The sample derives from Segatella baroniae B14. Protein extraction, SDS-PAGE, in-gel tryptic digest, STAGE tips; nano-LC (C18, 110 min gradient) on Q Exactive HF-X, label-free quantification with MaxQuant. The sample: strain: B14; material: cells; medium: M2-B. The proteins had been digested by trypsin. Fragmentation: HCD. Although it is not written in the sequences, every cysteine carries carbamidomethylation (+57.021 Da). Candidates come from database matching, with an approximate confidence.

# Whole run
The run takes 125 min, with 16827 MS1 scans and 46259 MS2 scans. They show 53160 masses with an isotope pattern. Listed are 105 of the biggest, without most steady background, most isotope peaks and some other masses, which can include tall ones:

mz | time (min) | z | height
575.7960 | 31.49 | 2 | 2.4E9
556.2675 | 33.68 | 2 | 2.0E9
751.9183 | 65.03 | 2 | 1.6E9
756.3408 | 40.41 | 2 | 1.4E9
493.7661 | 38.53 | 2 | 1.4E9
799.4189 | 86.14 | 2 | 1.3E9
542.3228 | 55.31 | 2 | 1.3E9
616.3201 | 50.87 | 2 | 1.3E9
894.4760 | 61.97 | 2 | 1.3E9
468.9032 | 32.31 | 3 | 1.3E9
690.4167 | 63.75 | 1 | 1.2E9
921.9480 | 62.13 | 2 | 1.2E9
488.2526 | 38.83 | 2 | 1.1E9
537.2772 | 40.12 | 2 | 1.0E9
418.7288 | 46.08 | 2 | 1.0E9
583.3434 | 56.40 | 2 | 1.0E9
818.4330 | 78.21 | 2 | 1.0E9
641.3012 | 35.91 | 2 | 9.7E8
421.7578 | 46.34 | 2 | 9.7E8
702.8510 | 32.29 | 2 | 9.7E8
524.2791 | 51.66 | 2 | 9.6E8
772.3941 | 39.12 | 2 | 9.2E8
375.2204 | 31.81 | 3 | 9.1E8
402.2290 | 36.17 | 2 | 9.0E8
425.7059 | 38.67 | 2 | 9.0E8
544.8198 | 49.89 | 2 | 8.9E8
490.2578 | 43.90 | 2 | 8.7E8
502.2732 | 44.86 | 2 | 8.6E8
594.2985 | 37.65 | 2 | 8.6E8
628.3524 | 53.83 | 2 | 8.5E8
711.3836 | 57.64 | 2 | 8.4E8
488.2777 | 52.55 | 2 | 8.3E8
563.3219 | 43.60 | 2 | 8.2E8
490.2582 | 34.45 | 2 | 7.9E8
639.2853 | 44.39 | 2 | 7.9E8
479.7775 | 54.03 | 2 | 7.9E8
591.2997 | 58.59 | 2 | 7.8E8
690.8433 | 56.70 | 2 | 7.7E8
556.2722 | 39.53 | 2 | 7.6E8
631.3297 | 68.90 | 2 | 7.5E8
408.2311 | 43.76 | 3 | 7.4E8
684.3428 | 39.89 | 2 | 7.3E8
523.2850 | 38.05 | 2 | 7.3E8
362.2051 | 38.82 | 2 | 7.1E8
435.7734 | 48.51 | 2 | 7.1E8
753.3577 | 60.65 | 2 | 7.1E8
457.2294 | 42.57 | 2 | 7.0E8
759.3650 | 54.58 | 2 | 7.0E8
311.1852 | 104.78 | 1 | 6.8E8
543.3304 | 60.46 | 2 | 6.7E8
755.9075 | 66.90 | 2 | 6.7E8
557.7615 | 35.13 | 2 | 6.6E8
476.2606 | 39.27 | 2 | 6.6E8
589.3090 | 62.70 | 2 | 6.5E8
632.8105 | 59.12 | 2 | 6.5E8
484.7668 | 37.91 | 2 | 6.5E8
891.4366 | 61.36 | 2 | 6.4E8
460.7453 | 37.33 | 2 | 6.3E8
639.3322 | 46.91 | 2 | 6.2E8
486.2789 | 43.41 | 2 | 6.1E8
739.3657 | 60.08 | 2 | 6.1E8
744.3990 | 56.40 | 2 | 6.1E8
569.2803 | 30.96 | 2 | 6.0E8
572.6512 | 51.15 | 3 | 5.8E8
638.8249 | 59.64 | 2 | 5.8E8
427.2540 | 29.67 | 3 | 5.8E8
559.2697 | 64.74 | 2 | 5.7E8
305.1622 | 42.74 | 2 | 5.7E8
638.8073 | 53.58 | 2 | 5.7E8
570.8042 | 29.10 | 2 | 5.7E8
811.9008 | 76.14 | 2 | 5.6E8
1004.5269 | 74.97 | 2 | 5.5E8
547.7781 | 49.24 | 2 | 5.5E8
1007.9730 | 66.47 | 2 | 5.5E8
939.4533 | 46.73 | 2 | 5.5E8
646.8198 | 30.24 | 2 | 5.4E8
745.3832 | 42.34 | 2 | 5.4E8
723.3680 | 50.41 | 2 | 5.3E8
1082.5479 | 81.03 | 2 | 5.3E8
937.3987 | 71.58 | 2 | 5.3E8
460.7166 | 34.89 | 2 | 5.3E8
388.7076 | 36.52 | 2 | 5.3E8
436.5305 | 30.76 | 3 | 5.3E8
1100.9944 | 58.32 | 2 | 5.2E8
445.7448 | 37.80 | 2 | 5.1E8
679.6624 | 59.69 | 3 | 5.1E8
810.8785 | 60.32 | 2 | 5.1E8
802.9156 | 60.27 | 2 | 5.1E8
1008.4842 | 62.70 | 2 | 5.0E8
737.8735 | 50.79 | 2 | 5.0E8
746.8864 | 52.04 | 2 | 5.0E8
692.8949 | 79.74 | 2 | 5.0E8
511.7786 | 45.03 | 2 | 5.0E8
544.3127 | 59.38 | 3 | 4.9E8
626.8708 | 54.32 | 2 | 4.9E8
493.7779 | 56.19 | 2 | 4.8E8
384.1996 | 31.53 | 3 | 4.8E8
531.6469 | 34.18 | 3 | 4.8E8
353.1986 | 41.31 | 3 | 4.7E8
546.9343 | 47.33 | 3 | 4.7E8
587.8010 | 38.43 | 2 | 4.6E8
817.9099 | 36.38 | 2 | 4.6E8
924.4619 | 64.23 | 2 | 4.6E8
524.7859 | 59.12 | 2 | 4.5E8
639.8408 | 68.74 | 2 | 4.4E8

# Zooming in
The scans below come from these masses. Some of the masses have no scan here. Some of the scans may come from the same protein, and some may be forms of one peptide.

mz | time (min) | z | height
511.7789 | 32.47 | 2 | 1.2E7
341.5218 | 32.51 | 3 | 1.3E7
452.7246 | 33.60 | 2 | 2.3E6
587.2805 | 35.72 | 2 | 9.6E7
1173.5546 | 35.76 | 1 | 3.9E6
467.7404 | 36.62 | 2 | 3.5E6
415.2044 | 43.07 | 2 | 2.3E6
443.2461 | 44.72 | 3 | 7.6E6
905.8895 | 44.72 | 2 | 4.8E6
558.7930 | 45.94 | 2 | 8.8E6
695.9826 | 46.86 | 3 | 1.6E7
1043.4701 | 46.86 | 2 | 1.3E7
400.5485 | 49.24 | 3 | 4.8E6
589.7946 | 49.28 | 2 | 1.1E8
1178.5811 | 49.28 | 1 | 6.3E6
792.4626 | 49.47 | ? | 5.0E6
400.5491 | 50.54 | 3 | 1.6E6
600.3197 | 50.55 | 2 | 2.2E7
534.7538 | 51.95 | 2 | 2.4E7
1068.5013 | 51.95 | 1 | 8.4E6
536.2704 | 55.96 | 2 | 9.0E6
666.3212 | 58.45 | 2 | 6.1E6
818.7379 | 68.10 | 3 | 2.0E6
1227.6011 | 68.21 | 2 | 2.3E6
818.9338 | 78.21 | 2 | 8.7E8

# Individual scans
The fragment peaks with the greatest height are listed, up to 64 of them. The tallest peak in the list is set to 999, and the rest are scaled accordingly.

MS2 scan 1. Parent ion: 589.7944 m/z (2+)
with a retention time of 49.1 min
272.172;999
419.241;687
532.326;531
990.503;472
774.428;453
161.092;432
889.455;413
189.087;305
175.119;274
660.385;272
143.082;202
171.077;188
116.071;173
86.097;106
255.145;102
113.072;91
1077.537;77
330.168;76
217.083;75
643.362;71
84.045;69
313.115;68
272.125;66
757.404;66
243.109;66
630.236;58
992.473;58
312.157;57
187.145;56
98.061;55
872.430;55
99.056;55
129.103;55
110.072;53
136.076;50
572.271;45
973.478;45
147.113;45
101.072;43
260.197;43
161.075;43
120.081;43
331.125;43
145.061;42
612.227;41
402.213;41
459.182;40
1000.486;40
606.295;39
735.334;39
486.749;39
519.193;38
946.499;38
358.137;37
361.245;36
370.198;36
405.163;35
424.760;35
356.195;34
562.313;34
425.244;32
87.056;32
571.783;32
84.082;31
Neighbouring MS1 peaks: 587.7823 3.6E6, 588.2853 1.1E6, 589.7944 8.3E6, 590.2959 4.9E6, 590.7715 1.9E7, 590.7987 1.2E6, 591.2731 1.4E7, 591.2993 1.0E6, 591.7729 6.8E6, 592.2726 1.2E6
Annotated peaks:
84.05 → Imm-Q-NH3
86.10 → Imm-L/I
87.06 → Imm-N
101.07 → Imm-Q
120.08 → Imm-F
161.09 → a2
171.08 → b2-H2O
175.12 → y1
189.09 → b2
217.08 → int TD
243.11 → int NQ
255.15 → y2-NH3
272.13 → b3-H2O
272.17 → y2
313.12 → int TDN-H2O
331.13 → int TDN
356.20 → int NQL
358.14 → int DNQ
402.21 → y3-NH3
405.16 → b4
419.24 → y3
459.18 → int TDNQ
486.75 → y8-H2O 2+
532.33 → y4
630.24 → b6-NH3
643.36 → y5-NH3
660.39 → y5
757.40 → y6-NH3
774.43 → y6
872.43 → y7-NH3
889.46 → y7
973.48 → y8-NH3
990.50 → y8
1077.54 → y9
Best match: TSTDNQLFPR
Est. probability: 99%
Protein: Putative outer membrane protein (PBR_0535, D8DZS0, Segatella baroniae)

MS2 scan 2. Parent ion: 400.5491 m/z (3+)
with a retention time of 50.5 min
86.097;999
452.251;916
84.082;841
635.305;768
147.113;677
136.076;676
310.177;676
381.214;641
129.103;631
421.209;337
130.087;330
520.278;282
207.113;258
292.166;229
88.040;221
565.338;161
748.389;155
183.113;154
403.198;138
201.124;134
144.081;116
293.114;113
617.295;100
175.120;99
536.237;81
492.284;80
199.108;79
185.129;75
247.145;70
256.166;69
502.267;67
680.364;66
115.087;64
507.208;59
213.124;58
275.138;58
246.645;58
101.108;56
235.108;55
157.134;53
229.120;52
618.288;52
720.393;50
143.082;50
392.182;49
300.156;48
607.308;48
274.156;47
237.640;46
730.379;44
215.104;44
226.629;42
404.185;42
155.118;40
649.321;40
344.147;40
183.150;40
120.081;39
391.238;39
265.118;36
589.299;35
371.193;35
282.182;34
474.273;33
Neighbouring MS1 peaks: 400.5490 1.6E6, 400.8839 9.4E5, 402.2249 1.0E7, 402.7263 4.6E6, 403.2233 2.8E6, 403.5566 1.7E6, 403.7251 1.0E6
Annotated peaks:
84.08 → Imm-K-NH3
86.10 → Imm-L/I
88.04 → Imm-D
101.11 → a1
115.09 → int AA-CO
129.10 → y1-H2O
130.09 → y1-NH3
136.08 → Imm-Y
143.08 → int AA
147.11 → y1
157.13 → int LA-CO
185.13 → int LA
201.12 → int EV-CO
207.11 → int AY-CO
215.10 → int VD
226.63 → y4 2+
229.12 → int EV
235.11 → int AY
256.17 → int LAA
265.12 → int YE-CO
274.16 → b2-H2O
275.14 → b2-NH3
292.17 → b2
293.11 → int YE
300.16 → int DLA
310.18 → y2
344.15 → int EVD
371.19 → int DLAA
381.21 → y3
392.18 → int YEV
403.20 → b3-H2O
404.19 → b3-NH3
421.21 → b3
452.25 → y4
492.28 → a4
502.27 → b4-H2O
507.21 → int YEVD
520.28 → b4
565.34 → y5
607.31 → a5
617.30 → b5-H2O
635.31 → b5
680.36 → y6
720.39 → a6
730.38 → b6-H2O
748.39 → b6
Best match: KYEVDLAAYK
Est. probability: 99%
Protein: Putative lipoprotein (PBR_1093, D8E004, Segatella baroniae)

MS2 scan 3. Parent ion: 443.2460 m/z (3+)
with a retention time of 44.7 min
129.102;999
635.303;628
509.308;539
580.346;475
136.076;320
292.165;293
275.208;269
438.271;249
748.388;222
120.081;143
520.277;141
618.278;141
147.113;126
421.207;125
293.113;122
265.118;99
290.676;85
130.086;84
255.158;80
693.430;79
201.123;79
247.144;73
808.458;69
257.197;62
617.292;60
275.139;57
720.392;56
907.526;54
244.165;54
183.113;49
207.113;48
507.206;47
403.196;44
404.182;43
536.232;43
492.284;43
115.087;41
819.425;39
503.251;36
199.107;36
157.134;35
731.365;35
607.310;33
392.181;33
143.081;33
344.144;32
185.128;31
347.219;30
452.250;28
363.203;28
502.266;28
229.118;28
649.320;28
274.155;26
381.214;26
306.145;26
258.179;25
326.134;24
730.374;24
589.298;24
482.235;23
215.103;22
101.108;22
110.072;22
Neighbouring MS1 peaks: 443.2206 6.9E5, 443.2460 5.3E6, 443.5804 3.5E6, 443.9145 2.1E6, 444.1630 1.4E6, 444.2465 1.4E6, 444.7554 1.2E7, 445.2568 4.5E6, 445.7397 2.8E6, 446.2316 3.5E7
Against scan 2, the neutral mass is about 128.09 Da heavier. Shared peaks include that scan's b2, b3, b4, b5, b6 and y1. Moved by the same mass, divided by the ion's charge: scan 2's y2 to 438.27 (y3 here), y3 to 509.31 (y4 here), y4 to 580.35 (y5 here), y4 2+ to 290.68 (y5 2+ here), y5 to 693.43 (y6 here).
Annotated peaks:
101.11 → a1
115.09 → int AA-CO
129.10 → y1-H2O
130.09 → y1-NH3
136.08 → Imm-Y
143.08 → int AA
147.11 → y1
157.13 → int LA-CO
185.13 → int LA
201.12 → int EV-CO
215.10 → int VD
229.12 → int EV
255.16 → y4 2+
257.20 → y2-H2O
258.18 → y2-NH3
265.12 → int YE-CO
274.16 → b2-H2O
275.14 → b2-NH3
275.21 → y2
290.68 → y5 2+
292.17 → b2
293.11 → int YE
306.15 → int AAY
326.13 → int EVD-H2O
344.14 → int EVD
347.22 → y6 2+
363.20 → int AYK
392.18 → int YEV
403.20 → b3-H2O
404.18 → b3-NH3
421.21 → b3
438.27 → y3
492.28 → y4-NH3
502.27 → b4-H2O
503.25 → b4-NH3
507.21 → int YEVD
509.31 → y4
520.28 → b4
580.35 → y5
607.31 → a5
617.29 → b5-H2O
618.28 → b5-NH3
635.30 → b5
693.43 → y6
720.39 → a6
730.37 → b6-H2O
731.37 → b6-NH3
748.39 → b6
808.46 → y7
819.43 → b7
907.53 → y8
Best match: KYEVDLAAYKK
Est. probability: 99%
Protein: Putative lipoprotein (PBR_1093, D8E004, Segatella baroniae)

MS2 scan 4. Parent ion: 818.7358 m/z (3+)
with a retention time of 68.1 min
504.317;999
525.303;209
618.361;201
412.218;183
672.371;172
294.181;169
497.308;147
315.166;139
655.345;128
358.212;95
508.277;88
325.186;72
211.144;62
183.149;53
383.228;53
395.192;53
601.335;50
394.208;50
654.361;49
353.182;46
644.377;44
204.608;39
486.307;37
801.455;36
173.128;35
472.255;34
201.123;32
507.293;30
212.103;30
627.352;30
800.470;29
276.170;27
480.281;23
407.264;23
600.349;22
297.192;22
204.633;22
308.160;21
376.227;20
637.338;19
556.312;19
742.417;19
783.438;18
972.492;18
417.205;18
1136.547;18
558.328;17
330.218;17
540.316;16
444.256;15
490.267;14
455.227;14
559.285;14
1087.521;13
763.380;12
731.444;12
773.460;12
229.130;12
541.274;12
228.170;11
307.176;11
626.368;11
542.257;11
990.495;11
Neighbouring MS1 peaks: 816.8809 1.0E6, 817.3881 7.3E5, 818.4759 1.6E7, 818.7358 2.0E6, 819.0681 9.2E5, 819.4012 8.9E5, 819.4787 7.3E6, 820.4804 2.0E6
Annotated peaks:
763.38 → y7
1087.52 → b10-H2O
1136.55 → y11
Best match: EATNYLNGEIVLSTNATMNGVNK with an M+1 precursor
Est. probability: 45%
Also possible: EATNYLN(+0.98)GEIVLSTNATMNGVNK (5%); another sequence or form (50%)
The extra dalton could be deamidation or an isotope peak.
Protein: Putative lipoprotein (PBR_1093, D8E004, Segatella baroniae), if the peptide is right

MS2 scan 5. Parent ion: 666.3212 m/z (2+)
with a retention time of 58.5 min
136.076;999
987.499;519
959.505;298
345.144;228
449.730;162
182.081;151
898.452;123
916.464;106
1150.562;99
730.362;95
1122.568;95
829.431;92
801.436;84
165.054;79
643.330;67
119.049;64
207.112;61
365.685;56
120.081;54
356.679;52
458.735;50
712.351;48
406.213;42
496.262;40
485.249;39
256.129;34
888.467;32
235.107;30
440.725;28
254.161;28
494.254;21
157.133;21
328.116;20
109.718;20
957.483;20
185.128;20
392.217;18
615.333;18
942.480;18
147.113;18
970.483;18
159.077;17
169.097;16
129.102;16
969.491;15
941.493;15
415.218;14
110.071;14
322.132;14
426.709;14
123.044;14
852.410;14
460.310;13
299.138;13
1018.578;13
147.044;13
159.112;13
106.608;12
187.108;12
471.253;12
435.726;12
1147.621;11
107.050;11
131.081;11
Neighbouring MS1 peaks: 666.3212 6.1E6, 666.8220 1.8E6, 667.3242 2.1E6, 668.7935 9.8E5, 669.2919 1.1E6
Annotated peaks:
120.08 → Imm-F
131.08 → int SA-CO
136.08 → Imm-Y
159.08 → int SA
159.11 → int SV-CO
169.10 → int SV-H2O
182.08 → y1
187.11 → int SV
207.11 → int FS-CO
235.11 → int FS
254.16 → b2
345.14 → y2
356.68 → b6-H2O 2+
365.69 → b6 2+
406.21 → b7-H2O 2+
415.22 → b7 2+
449.73 → b8-H2O 2+
458.74 → b8 2+
485.25 → b9-H2O 2+
494.25 → b9 2+
496.26 → b4
615.33 → a5
643.33 → b5
712.35 → b6-H2O
730.36 → b6
801.44 → a7
829.43 → b7
888.47 → a8
898.45 → b8-H2O
916.46 → b8
959.51 → a9
969.49 → b9-H2O
987.50 → b9
1122.57 → a10
1150.56 → b10
Best match: RPNQFSVSAYY
Est. probability: 99%
Protein: Putative outer membrane protein (PBR_0535, D8DZS0, Segatella baroniae)

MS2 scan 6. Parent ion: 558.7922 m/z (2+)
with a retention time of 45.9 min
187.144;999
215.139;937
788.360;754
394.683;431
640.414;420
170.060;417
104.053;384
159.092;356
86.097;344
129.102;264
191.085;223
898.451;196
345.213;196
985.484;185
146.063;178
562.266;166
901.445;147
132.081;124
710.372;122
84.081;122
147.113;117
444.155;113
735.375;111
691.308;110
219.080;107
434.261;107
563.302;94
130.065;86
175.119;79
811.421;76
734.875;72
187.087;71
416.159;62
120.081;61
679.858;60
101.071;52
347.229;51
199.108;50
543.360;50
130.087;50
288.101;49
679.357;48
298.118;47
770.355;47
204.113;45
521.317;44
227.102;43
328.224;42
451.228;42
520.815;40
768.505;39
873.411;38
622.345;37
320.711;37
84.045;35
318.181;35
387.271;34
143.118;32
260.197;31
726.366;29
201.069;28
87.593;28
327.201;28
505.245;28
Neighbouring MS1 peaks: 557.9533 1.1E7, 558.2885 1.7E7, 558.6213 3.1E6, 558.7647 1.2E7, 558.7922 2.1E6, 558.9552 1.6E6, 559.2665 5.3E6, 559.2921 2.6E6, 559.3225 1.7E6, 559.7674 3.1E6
Annotated peaks:
84.05 → Imm-E-H2O
84.08 → Imm-K-NH3
86.10 → Imm-L/I
129.10 → y1-H2O
130.09 → y1-NH3
147.11 → y1
187.14 → a2
199.11 → int PT
215.14 → b2
227.10 → int PE
327.20 → y3-H2O
328.22 → b3
345.21 → y3
394.68 → y7 2+
416.16 → int GCPT
444.16 → int PEGC
451.23 → y8 2+
505.25 → y4
562.27 → y5
691.31 → y6
770.36 → y7-H2O
788.36 → y7
901.45 → y8
Best match: TLLPEGCPTK with an M+1 precursor
Est. probability: 99%
Protein: Putative lipoprotein (PBR_1093, D8E004, Segatella baroniae)

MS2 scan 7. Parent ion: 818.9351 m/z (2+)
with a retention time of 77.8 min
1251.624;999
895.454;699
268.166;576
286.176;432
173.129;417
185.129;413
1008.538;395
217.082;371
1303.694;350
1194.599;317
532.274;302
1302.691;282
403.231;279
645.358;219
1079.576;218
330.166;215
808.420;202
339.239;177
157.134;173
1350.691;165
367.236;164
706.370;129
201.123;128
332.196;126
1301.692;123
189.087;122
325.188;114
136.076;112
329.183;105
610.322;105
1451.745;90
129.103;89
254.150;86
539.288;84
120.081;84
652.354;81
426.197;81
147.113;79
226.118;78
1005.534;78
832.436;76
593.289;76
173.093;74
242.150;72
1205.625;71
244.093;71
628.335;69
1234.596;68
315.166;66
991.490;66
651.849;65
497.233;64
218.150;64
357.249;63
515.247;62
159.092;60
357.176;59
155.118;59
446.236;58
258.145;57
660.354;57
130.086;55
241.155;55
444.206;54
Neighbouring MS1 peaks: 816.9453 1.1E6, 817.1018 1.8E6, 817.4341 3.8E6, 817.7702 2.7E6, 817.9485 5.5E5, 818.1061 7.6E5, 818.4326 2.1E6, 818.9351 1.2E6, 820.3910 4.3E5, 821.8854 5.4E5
Annotated peaks: no ion series assigned
Best match: unidentified
Some peaks fit a peptide that may have been co-isolated: IATVGDAISYIEANAK [z=2] - y1 147.11, b2 185.13, y2 218.15, b3 286.18, y3 332.20, y4 403.23, y5 532.27, y6 645.36, y7 808.42, y8 895.45, y9 1008.54, y10 1079.58, y11 1194.60, y12 1251.62, y13 1350.69, y14 1451.75

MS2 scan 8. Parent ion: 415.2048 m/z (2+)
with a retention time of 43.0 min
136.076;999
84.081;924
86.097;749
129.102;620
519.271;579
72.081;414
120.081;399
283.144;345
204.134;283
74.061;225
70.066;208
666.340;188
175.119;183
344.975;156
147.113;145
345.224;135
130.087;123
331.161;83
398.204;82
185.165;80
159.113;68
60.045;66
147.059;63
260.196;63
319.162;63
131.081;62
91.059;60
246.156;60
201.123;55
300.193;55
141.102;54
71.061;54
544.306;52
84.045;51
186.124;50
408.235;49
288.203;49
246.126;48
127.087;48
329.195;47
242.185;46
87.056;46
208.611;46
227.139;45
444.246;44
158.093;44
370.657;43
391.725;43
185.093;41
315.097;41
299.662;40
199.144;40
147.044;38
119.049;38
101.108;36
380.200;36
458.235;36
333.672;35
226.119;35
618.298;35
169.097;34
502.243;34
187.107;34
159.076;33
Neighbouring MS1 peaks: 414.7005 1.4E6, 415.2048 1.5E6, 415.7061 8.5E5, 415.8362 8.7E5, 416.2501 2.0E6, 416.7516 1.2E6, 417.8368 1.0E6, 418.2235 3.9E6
Annotated peaks:
60.05 → Imm-S
84.08 → Imm-K-NH3
86.10 → Imm-L/I
101.11 → Imm-K
120.08 → Imm-F
129.10 → y1-H2O
130.09 → y1-NH3
136.08 → Imm-Y
147.11 → y1
186.12 → y2-H2O
187.11 → y2-NH3
201.12 → int LS
204.13 → y2
283.14 → a2
319.16 → y3
333.67 → y6 2+
502.24 → y5-NH3
519.27 → y5
666.34 → y6
Best match: YFLSDGK
Est. probability: 80%
Also possible: another sequence or form (20%)
Protein: NAD dependent epimerase/reductase-related protein (PBR_1243, D8DZG5, Segatella baroniae), if the peptide is right

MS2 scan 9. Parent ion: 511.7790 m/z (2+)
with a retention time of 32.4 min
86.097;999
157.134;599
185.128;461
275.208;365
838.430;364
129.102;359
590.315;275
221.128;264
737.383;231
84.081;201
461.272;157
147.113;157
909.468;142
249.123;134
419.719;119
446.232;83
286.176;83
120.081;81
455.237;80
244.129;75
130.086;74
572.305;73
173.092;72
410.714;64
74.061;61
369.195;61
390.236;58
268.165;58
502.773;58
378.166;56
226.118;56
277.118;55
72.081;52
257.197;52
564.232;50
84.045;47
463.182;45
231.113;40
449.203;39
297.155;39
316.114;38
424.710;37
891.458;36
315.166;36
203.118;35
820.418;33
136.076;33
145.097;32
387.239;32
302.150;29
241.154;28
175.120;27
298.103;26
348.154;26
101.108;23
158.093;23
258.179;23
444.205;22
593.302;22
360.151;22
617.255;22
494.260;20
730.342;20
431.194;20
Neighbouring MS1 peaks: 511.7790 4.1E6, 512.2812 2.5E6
Annotated peaks:
74.06 → Imm-T
84.05 → Imm-E-H2O
84.08 → Imm-K-NH3
86.10 → Imm-L/I
101.11 → Imm-K
120.08 → Imm-F
129.10 → y1-H2O
130.09 → y1-NH3
145.10 → int AT-CO
147.11 → y1
157.13 → a2
173.09 → int AT
185.13 → b2
221.13 → int TF-CO
231.11 → int TF-H2O
244.13 → int DK
249.12 → int TF
257.20 → y2-H2O
258.18 → a3
268.17 → b3-H2O
275.21 → y2
277.12 → int FE
286.18 → b3
298.10 → int EAD-H2O
315.17 → int ADK
316.11 → int EAD
348.15 → int FEA
369.20 → y6 2+
378.17 → int TFE
390.24 → y3
410.71 → y7-H2O 2+
419.72 → y7 2+
446.23 → y8-H2O 2+
449.20 → int ATFE
455.24 → y8 2+
461.27 → y4
463.18 → int FEAD
502.77 → p-H2O 2+
572.31 → y5-H2O
590.32 → y5
730.34 → b7-H2O
737.38 → y6
820.42 → y7-H2O
838.43 → y7
891.46 → y8-H2O
909.47 → y8
Best match: LATFEADKK
Est. probability: 99%
Protein: Putative lipoprotein (PBR_1093, D8E004, Segatella baroniae)

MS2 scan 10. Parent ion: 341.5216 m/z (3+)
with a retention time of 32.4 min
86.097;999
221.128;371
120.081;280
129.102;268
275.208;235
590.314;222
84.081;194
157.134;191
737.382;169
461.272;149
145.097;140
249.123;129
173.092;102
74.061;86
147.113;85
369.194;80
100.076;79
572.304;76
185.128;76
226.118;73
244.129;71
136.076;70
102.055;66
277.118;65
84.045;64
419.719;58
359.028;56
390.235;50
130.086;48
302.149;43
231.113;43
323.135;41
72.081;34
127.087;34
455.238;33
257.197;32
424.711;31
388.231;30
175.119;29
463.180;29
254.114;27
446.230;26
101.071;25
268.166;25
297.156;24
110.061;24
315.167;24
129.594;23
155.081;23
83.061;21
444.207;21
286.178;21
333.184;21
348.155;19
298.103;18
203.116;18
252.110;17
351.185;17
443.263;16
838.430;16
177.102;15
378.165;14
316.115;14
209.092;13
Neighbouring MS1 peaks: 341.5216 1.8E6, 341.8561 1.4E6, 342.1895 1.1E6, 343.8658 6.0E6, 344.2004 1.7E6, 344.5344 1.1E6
The same neutral mass as scan 9, at another charge and at about the same time. The peaks in common include scan 9's y3, y4, y5, y6, y6 2+, y7, y7 2+ and y8 2+.
Annotated peaks:
74.06 → y1 2+
84.05 → Imm-E-H2O
84.08 → Imm-K-NH3
86.10 → Imm-L/I
102.06 → Imm-E
120.08 → Imm-F
129.10 → y1-H2O
129.59 → y2-NH3 2+
130.09 → y1-NH3
145.10 → int AT-CO
147.11 → y1
155.08 → int AT-H2O
157.13 → a2
173.09 → int AT
185.13 → b2
221.13 → int TF-CO
231.11 → int TF-H2O
244.13 → int DK
249.12 → int TF
257.20 → y2-H2O
268.17 → b3-H2O
275.21 → y2
277.12 → int FE
286.18 → b3
298.10 → int EAD-H2O
315.17 → int ADK
316.12 → int EAD
348.16 → int FEA
369.19 → y6 2+
378.17 → int TFE
390.24 → y3
419.72 → y7 2+
443.26 → y4-H2O
444.21 → int EADK
446.23 → y8-H2O 2+
455.24 → y8 2+
461.27 → y4
463.18 → int FEAD
572.30 → y5-H2O
590.31 → y5
737.38 → y6
838.43 → y7
Best match: LATFEADKK
Est. probability: 99%
Protein: Putative lipoprotein (PBR_1093, D8E004, Segatella baroniae)

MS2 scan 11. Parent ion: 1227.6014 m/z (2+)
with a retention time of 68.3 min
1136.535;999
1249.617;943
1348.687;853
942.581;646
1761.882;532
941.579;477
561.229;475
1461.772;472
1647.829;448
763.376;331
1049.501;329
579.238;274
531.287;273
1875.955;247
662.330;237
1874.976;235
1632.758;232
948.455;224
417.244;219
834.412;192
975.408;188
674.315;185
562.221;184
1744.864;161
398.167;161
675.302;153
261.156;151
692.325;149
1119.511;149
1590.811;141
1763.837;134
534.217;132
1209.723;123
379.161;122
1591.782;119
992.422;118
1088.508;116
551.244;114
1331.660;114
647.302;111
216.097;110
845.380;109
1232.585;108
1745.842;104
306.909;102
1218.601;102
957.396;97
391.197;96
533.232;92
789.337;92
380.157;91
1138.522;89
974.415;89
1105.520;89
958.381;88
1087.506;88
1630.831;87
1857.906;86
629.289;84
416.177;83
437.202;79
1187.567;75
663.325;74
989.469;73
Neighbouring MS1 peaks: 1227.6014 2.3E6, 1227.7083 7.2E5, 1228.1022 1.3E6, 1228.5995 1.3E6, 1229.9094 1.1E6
Annotated peaks:
216.10 → int TN
261.16 → y2
379.16 → int TNY
391.20 → int NYL
398.17 → b4-H2O
416.18 → b4
417.24 → y4
531.29 → y5
551.24 → a5
561.23 → b5-H2O
579.24 → b5
662.33 → y6
674.32 → b6-H2O
675.30 → b6-NH3
692.33 → b6
763.38 → y7
789.34 → b7-NH3
834.41 → y8
845.38 → b8-H2O
948.46 → y9
974.42 → b9-H2O
975.41 → b9-NH3
992.42 → b9
1049.50 → y10
1087.51 → b10-H2O
1088.51 → b10-H2O isotope
1105.52 → b10
1119.51 → y11-NH3
1136.54 → y11
1187.57 → b11-NH3
1232.59 → y12-NH3
1249.62 → y12
1331.66 → y13-NH3
1348.69 → y13
1461.77 → y14
1590.81 → y15
1647.83 → y16
1744.86 → y17-NH3
1761.88 → y17
1874.98 → y18
Best match: EATNYLNGEIVLSTNATMNGVNK with an M+1 precursor
Est. probability: 99%
Protein: Putative lipoprotein (PBR_1093, D8E004, Segatella baroniae)

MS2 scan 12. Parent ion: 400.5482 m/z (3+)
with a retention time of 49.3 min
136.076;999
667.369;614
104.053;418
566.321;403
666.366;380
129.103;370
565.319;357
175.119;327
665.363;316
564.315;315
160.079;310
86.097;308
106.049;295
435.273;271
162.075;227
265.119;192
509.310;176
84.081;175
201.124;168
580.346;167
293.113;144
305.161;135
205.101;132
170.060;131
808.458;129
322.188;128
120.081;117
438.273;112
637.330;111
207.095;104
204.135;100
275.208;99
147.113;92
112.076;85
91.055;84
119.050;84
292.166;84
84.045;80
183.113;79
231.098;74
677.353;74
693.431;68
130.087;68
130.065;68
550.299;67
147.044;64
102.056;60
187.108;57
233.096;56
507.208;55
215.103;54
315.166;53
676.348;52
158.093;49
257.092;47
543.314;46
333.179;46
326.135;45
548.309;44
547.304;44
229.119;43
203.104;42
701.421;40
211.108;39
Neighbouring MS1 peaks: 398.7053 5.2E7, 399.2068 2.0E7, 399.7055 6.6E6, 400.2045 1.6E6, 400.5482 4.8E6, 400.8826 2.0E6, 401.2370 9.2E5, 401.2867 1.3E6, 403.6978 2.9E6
Compared with scan 3, this peptide measures about 128.09 Da lighter. Shared peaks include that scan's y1, y2, y3, y4, y5, y6 and y7. Moved by the same mass: scan 3's b3 to 293.11 (b2 here), b5 to 507.21 (b4 here).
Annotated peaks:
84.05 → Imm-E-H2O
84.08 → Imm-K-NH3
86.10 → Imm-L/I
102.06 → Imm-E
129.10 → y1-H2O
130.09 → y1-NH3
136.08 → Imm-Y
147.11 → y1
265.12 → a2
275.21 → y2
293.11 → b2
438.27 → y3
507.21 → b4
509.31 → y4
580.35 → y5
693.43 → y6
808.46 → y7
Best match: YEVDLAAYKK
Est. probability: 99%
Protein: Putative lipoprotein (PBR_1093, D8E004, Segatella baroniae)

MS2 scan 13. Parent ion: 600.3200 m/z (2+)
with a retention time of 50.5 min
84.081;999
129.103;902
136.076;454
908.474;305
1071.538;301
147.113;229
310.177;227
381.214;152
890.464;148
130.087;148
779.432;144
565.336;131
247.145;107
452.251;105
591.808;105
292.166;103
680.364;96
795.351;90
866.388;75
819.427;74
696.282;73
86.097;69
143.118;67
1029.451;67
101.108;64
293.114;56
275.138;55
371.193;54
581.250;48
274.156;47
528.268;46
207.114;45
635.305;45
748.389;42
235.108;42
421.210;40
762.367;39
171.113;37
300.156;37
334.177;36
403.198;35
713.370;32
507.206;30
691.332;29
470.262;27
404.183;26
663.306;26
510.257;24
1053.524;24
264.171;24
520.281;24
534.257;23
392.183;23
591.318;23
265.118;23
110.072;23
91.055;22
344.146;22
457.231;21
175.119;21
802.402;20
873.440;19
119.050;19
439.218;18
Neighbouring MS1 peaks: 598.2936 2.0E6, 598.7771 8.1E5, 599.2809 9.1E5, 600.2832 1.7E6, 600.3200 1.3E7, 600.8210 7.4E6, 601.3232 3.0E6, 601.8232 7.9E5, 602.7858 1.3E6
Same neutral mass as scan 2, in a different charge state and at about the same time. Recurring here: that scan's b5, b6, y1, y2, y3, y4, y5 and y6.
Annotated peaks:
84.08 → Imm-K-NH3
86.10 → Imm-L/I
101.11 → a1
129.10 → y1-H2O
130.09 → y1-NH3
136.08 → Imm-Y
147.11 → y1
207.11 → int AY-CO
235.11 → int AY
264.17 → a2
265.12 → int YE-CO
274.16 → b2-H2O
275.14 → b2-NH3
292.17 → b2
293.11 → int YE
300.16 → int DLA
310.18 → y2
344.15 → int EVD
371.19 → int DLAA
381.21 → y3
392.18 → int YEV
403.20 → b3-H2O
404.18 → b3-NH3
421.21 → b3
452.25 → y4
457.23 → int EVDL
507.21 → int YEVD
520.28 → b4
565.34 → y5
591.32 → p-H2O 2+
591.81 → p-NH3 2+
635.31 → b5
680.36 → y6
748.39 → b6
779.43 → y7
802.40 → b7-NH3
819.43 → b7
873.44 → b8-NH3
890.46 → b8
908.47 → y8
1053.52 → b9
1071.54 → y9
Best match: KYEVDLAAYK
Est. probability: 99%
Protein: Putative lipoprotein (PBR_1093, D8E004, Segatella baroniae)

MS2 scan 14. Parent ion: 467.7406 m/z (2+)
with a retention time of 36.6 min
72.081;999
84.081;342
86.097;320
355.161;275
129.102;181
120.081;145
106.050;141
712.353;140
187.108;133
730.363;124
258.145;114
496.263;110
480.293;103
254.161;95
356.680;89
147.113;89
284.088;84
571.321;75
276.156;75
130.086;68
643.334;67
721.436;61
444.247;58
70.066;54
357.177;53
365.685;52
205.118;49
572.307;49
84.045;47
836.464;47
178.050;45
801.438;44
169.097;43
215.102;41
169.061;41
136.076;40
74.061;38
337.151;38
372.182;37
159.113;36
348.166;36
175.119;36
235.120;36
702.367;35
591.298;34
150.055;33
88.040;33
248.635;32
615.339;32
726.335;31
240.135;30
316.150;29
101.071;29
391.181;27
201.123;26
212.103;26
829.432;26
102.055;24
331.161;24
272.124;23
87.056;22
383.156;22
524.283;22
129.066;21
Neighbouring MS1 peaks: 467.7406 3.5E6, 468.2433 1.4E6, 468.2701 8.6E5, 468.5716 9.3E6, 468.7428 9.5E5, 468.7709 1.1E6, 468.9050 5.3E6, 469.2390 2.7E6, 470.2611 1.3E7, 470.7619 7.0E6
Relative to scan 5, this peptide measures about 397.16 Da lighter. Shared peaks include scan 5's b2, b4, b5, b6, b6 2+ and b7.
Annotated peaks:
70.07 → Imm-P
72.08 → Imm-V
84.05 → Imm-Q-NH3
87.06 → Imm-N
88.04 → y1-H2O
101.07 → Imm-Q
106.05 → y1
120.08 → Imm-F
187.11 → y2-H2O
205.12 → y2
212.10 → int PN
248.64 → b4 2+
254.16 → b2
356.68 → b6-H2O 2+
365.69 → b6 2+
496.26 → b4
615.34 → a5
643.33 → b5
702.37 → a6
712.35 → b6-H2O
730.36 → b6
801.44 → a7
829.43 → b7
Best match: RPNQFSVS
Est. probability: 95%
Protein: Putative outer membrane protein (PBR_0535, D8DZS0, Segatella baroniae)

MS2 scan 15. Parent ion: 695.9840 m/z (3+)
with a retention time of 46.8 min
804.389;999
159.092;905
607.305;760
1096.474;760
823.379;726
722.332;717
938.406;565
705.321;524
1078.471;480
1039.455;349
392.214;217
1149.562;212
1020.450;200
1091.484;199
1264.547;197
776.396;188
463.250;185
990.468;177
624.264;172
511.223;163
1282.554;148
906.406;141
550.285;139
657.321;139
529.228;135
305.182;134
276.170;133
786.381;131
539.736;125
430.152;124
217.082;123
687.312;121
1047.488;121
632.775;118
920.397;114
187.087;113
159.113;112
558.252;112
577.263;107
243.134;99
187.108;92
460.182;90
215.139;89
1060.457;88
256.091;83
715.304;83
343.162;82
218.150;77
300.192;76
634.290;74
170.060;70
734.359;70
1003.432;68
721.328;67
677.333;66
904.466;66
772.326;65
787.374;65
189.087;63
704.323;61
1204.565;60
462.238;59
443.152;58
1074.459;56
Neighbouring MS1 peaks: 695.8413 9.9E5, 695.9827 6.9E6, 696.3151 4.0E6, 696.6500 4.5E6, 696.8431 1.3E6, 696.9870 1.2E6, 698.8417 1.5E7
Annotated peaks:
159.09 → Imm-W
189.09 → int TD-CO
217.08 → int TD
218.15 → y2
276.17 → b2
305.18 → y3
343.16 → int DGAV
392.21 → y4
460.18 → int WGTD
462.24 → b4
463.25 → y5
511.22 → y11-H2O 2+
539.74 → y12-H2O 2+
550.29 → y6
577.26 → b5
607.31 → y7
632.78 → y13-H2O 2+
687.31 → b7-H2O
704.32 → y8-H2O
705.32 → b7
722.33 → y8
776.40 → a8
786.38 → b8-H2O
804.39 → b8
823.38 → y9
920.40 → y10-H2O
938.41 → y10
990.47 → b9
1039.46 → y11
1047.49 → b10
1078.47 → y12-H2O
1096.47 → y12
1264.55 → y13-H2O
1282.55 → y13
Best match: FKGEDGAVWGTDTDGSASSAK
Est. probability: 99%
Protein: Putative lipoprotein (PBR_1093, D8E004, Segatella baroniae)

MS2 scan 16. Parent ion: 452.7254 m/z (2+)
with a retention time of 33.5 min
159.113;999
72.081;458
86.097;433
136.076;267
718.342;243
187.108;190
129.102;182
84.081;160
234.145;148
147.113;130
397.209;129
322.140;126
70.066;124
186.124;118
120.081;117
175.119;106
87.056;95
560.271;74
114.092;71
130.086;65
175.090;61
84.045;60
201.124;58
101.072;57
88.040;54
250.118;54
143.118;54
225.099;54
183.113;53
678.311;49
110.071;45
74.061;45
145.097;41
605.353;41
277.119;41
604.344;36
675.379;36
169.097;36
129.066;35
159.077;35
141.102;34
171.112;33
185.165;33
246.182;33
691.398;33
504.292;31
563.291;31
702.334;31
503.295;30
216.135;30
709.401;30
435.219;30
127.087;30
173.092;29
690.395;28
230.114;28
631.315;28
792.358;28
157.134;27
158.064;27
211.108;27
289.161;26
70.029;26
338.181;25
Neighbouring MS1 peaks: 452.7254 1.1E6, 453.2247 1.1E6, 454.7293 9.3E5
Annotated peaks:
72.08 → Imm-V
84.08 → Imm-K-NH3
129.10 → y1-H2O
130.09 → y1-NH3
136.08 → Imm-Y
147.11 → y1
159.08 → int SA
159.11 → a2
169.10 → b2-H2O
187.11 → b2
216.14 → y2-H2O
234.15 → y2
322.14 → int SAY
397.21 → y3
560.27 → y4
631.32 → y5
718.34 → y6
Best match: SVSAYYSK
Est. probability: 99%
Protein: Putative outer membrane protein (PBR_0535, D8DZS0, Segatella baroniae)

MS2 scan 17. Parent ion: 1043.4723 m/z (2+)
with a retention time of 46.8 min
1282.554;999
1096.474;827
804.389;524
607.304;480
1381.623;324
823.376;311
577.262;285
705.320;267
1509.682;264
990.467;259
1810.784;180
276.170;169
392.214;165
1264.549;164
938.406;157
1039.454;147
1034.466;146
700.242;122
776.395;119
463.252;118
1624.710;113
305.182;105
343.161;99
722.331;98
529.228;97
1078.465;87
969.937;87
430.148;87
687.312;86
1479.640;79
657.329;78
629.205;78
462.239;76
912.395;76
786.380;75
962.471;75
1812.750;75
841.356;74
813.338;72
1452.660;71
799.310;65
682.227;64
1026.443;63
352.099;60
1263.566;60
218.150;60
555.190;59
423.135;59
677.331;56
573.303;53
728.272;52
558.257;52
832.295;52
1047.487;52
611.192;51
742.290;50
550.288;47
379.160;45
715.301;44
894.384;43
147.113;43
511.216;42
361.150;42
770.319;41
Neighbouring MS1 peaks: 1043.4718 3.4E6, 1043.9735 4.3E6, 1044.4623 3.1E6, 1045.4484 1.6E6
Same neutral mass as scan 15, in a different charge state and at about the same time. Recurring here: scan 15's y6, y7, y8, y9, y10, y11, y12 and y13.
Annotated peaks:
147.11 → y1
218.15 → y2
276.17 → b2
305.18 → y3
343.16 → int DGAV
392.21 → y4
462.24 → b4
463.25 → y5
550.29 → y6
577.26 → b5
607.30 → y7
687.31 → b7-H2O
705.32 → b7
722.33 → y8
776.40 → a8
786.38 → b8-H2O
804.39 → b8
823.38 → y9
938.41 → y10
962.47 → a9
969.94 → y20 2+
990.47 → b9
1034.47 → p-H2O 2+
1039.45 → y11
1047.49 → b10
1078.47 → y12-H2O
1096.47 → y12
1263.57 → b12
1264.55 → y13-H2O
1282.55 → y13
1381.62 → y14
1452.66 → y15
1479.64 → b14
1509.68 → y16
1624.71 → y17
1810.78 → y19
Best match: FKGEDGAVWGTDTDGSASSAK
Est. probability: 99%
Protein: Putative lipoprotein (PBR_1093, D8E004, Segatella baroniae)

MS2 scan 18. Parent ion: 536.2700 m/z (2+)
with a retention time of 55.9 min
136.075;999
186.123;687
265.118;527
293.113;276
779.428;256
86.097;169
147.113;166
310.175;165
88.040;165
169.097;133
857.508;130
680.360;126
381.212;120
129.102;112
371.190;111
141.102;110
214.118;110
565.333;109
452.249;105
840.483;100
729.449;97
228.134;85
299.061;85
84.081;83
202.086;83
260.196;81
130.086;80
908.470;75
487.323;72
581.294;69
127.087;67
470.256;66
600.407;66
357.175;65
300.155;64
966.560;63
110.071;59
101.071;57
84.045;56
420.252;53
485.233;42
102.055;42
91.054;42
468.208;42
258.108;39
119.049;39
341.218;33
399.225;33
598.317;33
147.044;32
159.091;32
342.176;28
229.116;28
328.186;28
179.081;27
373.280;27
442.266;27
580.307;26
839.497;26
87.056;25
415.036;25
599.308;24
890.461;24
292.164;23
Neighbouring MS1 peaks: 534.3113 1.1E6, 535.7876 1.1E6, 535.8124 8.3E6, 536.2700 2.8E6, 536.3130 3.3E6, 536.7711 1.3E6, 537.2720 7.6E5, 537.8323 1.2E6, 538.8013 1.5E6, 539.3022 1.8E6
Against scan 12, this peptide measures about 128.10 Da lighter. The peaks in common include that scan's b2 and y1. Shifted by that mass: scan 12's y3 to 310.18 (y2 here), y4 to 381.21 (y3 here), y5 to 452.25 (y4 here), y6 to 565.33 (y5 here), y7 to 680.36 (y6 here).
Annotated peaks:
84.05 → Imm-E-H2O
84.08 → Imm-K-NH3
86.10 → Imm-L/I
88.04 → Imm-D
102.06 → Imm-E
129.10 → y1-H2O
130.09 → y1-NH3
136.08 → Imm-Y
147.11 → y1
229.12 → int EV
265.12 → a2
292.16 → y2-H2O
293.11 → b2
300.16 → int DLA
310.18 → y2
328.19 → int VDL
371.19 → int DLAA
381.21 → y3
399.23 → int VDLA
452.25 → y4
565.33 → y5
680.36 → y6
779.43 → y7
890.46 → y8-H2O
908.47 → y8
Best match: YEVDLAAYK
Est. probability: 99%
Protein: Putative lipoprotein (PBR_1093, D8E004, Segatella baroniae)
Probably mixed in: NVQEINILK [z=2] - b2 214.12, y2 260.20, b3 342.18, y3 373.28, y4 487.32, y5 600.41, y6 729.45, y7 857.51

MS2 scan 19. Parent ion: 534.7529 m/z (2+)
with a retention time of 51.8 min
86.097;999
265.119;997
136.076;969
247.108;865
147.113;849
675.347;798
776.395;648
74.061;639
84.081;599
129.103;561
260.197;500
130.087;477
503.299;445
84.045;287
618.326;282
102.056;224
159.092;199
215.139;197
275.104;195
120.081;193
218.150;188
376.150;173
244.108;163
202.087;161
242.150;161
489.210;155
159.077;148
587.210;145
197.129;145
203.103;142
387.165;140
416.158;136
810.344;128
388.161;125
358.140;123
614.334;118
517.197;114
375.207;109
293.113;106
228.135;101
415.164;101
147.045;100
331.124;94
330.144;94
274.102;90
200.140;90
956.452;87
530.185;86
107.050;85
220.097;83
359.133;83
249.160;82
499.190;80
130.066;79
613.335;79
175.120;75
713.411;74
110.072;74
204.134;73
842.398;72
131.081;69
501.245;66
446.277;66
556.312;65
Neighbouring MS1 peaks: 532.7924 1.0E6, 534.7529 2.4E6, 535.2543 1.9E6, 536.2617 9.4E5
Annotated peaks:
74.06 → Imm-T
84.05 → Imm-E-H2O
84.08 → Imm-K-NH3
86.10 → Imm-L/I
102.06 → a1
129.10 → y1-H2O
130.09 → y1-NH3
131.08 → int TG-CO
136.08 → Imm-Y
147.11 → y1
159.08 → int TG
159.09 → Imm-W
244.11 → int GW
260.20 → y2
265.12 → a2
274.10 → int TGD
275.10 → b2-H2O
293.11 → b2
331.12 → int TGDG
359.13 → int DGW
376.15 → b3-H2O
416.16 → int GDGW
446.28 → y3
503.30 → y4
618.33 → y5
675.35 → y6
776.40 → y7
Best match: EYTGDGWIK
Est. probability: 99%
Protein: Putative lipoprotein (PBR_1093, D8E004, Segatella baroniae)

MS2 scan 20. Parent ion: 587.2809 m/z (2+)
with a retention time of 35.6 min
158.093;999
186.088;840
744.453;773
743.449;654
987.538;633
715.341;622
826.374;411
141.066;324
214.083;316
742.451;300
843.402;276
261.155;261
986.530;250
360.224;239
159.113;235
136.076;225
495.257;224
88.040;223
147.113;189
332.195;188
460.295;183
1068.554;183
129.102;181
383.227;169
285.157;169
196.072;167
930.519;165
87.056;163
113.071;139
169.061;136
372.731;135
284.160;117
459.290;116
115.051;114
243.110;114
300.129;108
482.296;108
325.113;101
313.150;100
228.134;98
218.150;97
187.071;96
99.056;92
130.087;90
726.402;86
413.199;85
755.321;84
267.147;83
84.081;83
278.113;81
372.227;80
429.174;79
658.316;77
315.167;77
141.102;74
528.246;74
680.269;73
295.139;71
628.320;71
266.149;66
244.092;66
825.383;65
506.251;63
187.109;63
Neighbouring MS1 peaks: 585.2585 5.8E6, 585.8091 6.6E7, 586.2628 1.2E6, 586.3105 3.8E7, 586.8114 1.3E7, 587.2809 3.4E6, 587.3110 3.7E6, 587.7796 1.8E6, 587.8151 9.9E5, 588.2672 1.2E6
Annotated peaks:
84.08 → Imm-K-NH3
87.06 → Imm-N
129.10 → y1-H2O
130.09 → y1-NH3
136.08 → Imm-Y
147.11 → y1
214.08 → b3-H2O
218.15 → y2
285.16 → int VQG
313.15 → b4-H2O
315.17 → y3-NH3
332.20 → y3
495.26 → y4
506.25 → y9-H2O 2+
658.32 → y5
715.34 → y6
826.37 → y7-NH3
843.40 → y7
Best match: GSSVQGYYNAK
Est. probability: 99%
Protein: Putative lipoprotein (PBR_1093, D8E004, Segatella baroniae)
Probably mixed in: NAGGEPSVVVNK [z=2] - b2 186.09, b3 243.11, y2 261.16, b4 300.13, y3 360.22, b5 429.17, y7 742.45

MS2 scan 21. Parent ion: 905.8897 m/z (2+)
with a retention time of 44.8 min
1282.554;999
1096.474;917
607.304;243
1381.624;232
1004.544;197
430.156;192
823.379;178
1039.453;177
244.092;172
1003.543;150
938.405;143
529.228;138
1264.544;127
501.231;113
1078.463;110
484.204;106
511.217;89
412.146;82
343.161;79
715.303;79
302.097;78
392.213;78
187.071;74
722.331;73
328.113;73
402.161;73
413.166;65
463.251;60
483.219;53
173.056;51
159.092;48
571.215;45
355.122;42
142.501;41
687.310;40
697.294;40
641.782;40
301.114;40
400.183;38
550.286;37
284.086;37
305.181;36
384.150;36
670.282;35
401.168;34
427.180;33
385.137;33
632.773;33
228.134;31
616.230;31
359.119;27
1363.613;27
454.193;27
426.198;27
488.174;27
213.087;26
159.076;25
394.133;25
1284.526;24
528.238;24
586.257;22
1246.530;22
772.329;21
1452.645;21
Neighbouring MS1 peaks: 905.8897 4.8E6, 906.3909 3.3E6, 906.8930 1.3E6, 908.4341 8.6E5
Against scan 17, the neutral mass is about 275.17 Da lighter. The peaks in common include that scan's y7, y8, y9, y10, y11, y12, y13 and y14. Moved by the same mass: that scan's b4 to 187.07 (b2 here), b5 to 302.10 (b3 here), b7 to 430.16 (b5 here), b8 to 529.23 (b6 here), b9 to 715.30 (b7 here).
Annotated peaks:
159.08 → a2
159.09 → Imm-W
173.06 → int DG
187.07 → b2
228.13 → int GAV
244.09 → int DGA
284.09 → b3-H2O
302.10 → b3
305.18 → y3
343.16 → int DGAV
359.12 → b4
392.21 → y4
402.16 → a5
412.15 → b5-H2O
430.16 → b5
463.25 → y5
501.23 → a6
511.22 → b6-H2O
529.23 → b6
550.29 → y6
607.30 → y7
632.77 → y13-H2O 2+
641.78 → y13 2+
687.31 → a7
697.29 → b7-H2O
715.30 → b7
722.33 → y8
772.33 → b8
823.38 → y9
938.41 → y10
1039.45 → y11
1078.46 → y12-H2O
1096.47 → y12
1264.54 → y13-H2O
1282.55 → y13
1363.61 → y14-H2O
1381.62 → y14
Best match: GEDGAVWGTDTDGSASSAK
Est. probability: 99%
Protein: Putative lipoprotein (PBR_1093, D8E004, Segatella baroniae)

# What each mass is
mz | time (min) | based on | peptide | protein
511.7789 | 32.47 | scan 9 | LATFEADKK | Putative lipoprotein (D8E004)
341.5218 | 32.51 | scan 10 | LATFEADKK | Putative lipoprotein (D8E004)
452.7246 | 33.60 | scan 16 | SVSAYYSK | Putative outer membrane protein (D8DZS0)
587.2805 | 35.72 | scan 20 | GSSVQGYYNAK | Putative lipoprotein (D8E004)
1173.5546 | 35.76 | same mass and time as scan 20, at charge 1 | GSSVQGYYNAK | Putative lipoprotein (D8E004)
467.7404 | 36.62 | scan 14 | RPNQFSVS | Putative outer membrane protein (D8DZS0)
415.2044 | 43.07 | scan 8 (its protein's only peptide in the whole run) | YFLSDGK (uncertain) | NAD dependent epimerase/reductase-related protein (D8DZG5), if the peptide is right (rests on one peptide)
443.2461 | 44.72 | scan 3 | KYEVDLAAYKK | Putative lipoprotein (D8E004)
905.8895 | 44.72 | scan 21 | GEDGAVWGTDTDGSASSAK | Putative lipoprotein (D8E004)
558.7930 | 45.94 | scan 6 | TLLPEGCPTK with an M+1 precursor | Putative lipoprotein (D8E004)
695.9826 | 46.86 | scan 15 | FKGEDGAVWGTDTDGSASSAK | Putative lipoprotein (D8E004)
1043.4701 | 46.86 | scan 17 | FKGEDGAVWGTDTDGSASSAK | Putative lipoprotein (D8E004)
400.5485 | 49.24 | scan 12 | YEVDLAAYKK | Putative lipoprotein (D8E004)
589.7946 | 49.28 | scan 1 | TSTDNQLFPR | Putative outer membrane protein (D8DZS0)
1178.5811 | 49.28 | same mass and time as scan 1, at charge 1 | TSTDNQLFPR | Putative outer membrane protein (D8DZS0)
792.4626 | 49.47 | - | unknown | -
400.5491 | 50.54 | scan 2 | KYEVDLAAYK | Putative lipoprotein (D8E004)
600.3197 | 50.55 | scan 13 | KYEVDLAAYK | Putative lipoprotein (D8E004)
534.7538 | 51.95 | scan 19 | EYTGDGWIK | Putative lipoprotein (D8E004)
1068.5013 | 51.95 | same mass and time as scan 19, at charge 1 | EYTGDGWIK | Putative lipoprotein (D8E004)
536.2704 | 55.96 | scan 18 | YEVDLAAYK | Putative lipoprotein (D8E004)
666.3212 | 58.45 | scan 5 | RPNQFSVSAYY | Putative outer membrane protein (D8DZS0)
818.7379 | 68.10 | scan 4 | EATNYLNGEIVLSTNATMNGVNK with an M+1 precursor (only a guess) | Putative lipoprotein (D8E004), if the peptide is right
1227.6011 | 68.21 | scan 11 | EATNYLNGEIVLSTNATMNGVNK with an M+1 precursor | Putative lipoprotein (D8E004)
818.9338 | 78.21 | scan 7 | unknown | -

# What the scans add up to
- Scans 1, 5, 14 and 16: 4 peptides of Putative outer membrane protein (PBR_0535, D8DZS0, Segatella baroniae). These scans cover residues 522-534 and 634-643 of its 688 residues.
- Scans 2, 3, 6, 9, 10, 11, 12, 13, 15, 17, 18, 19, 20 and 21: 11 peptides of Putative lipoprotein (PBR_1093, D8E004, Segatella baroniae). These scans cover residues 44-76, 123-163 and 192-211 of its 216 residues. Scan 4 may belong here too.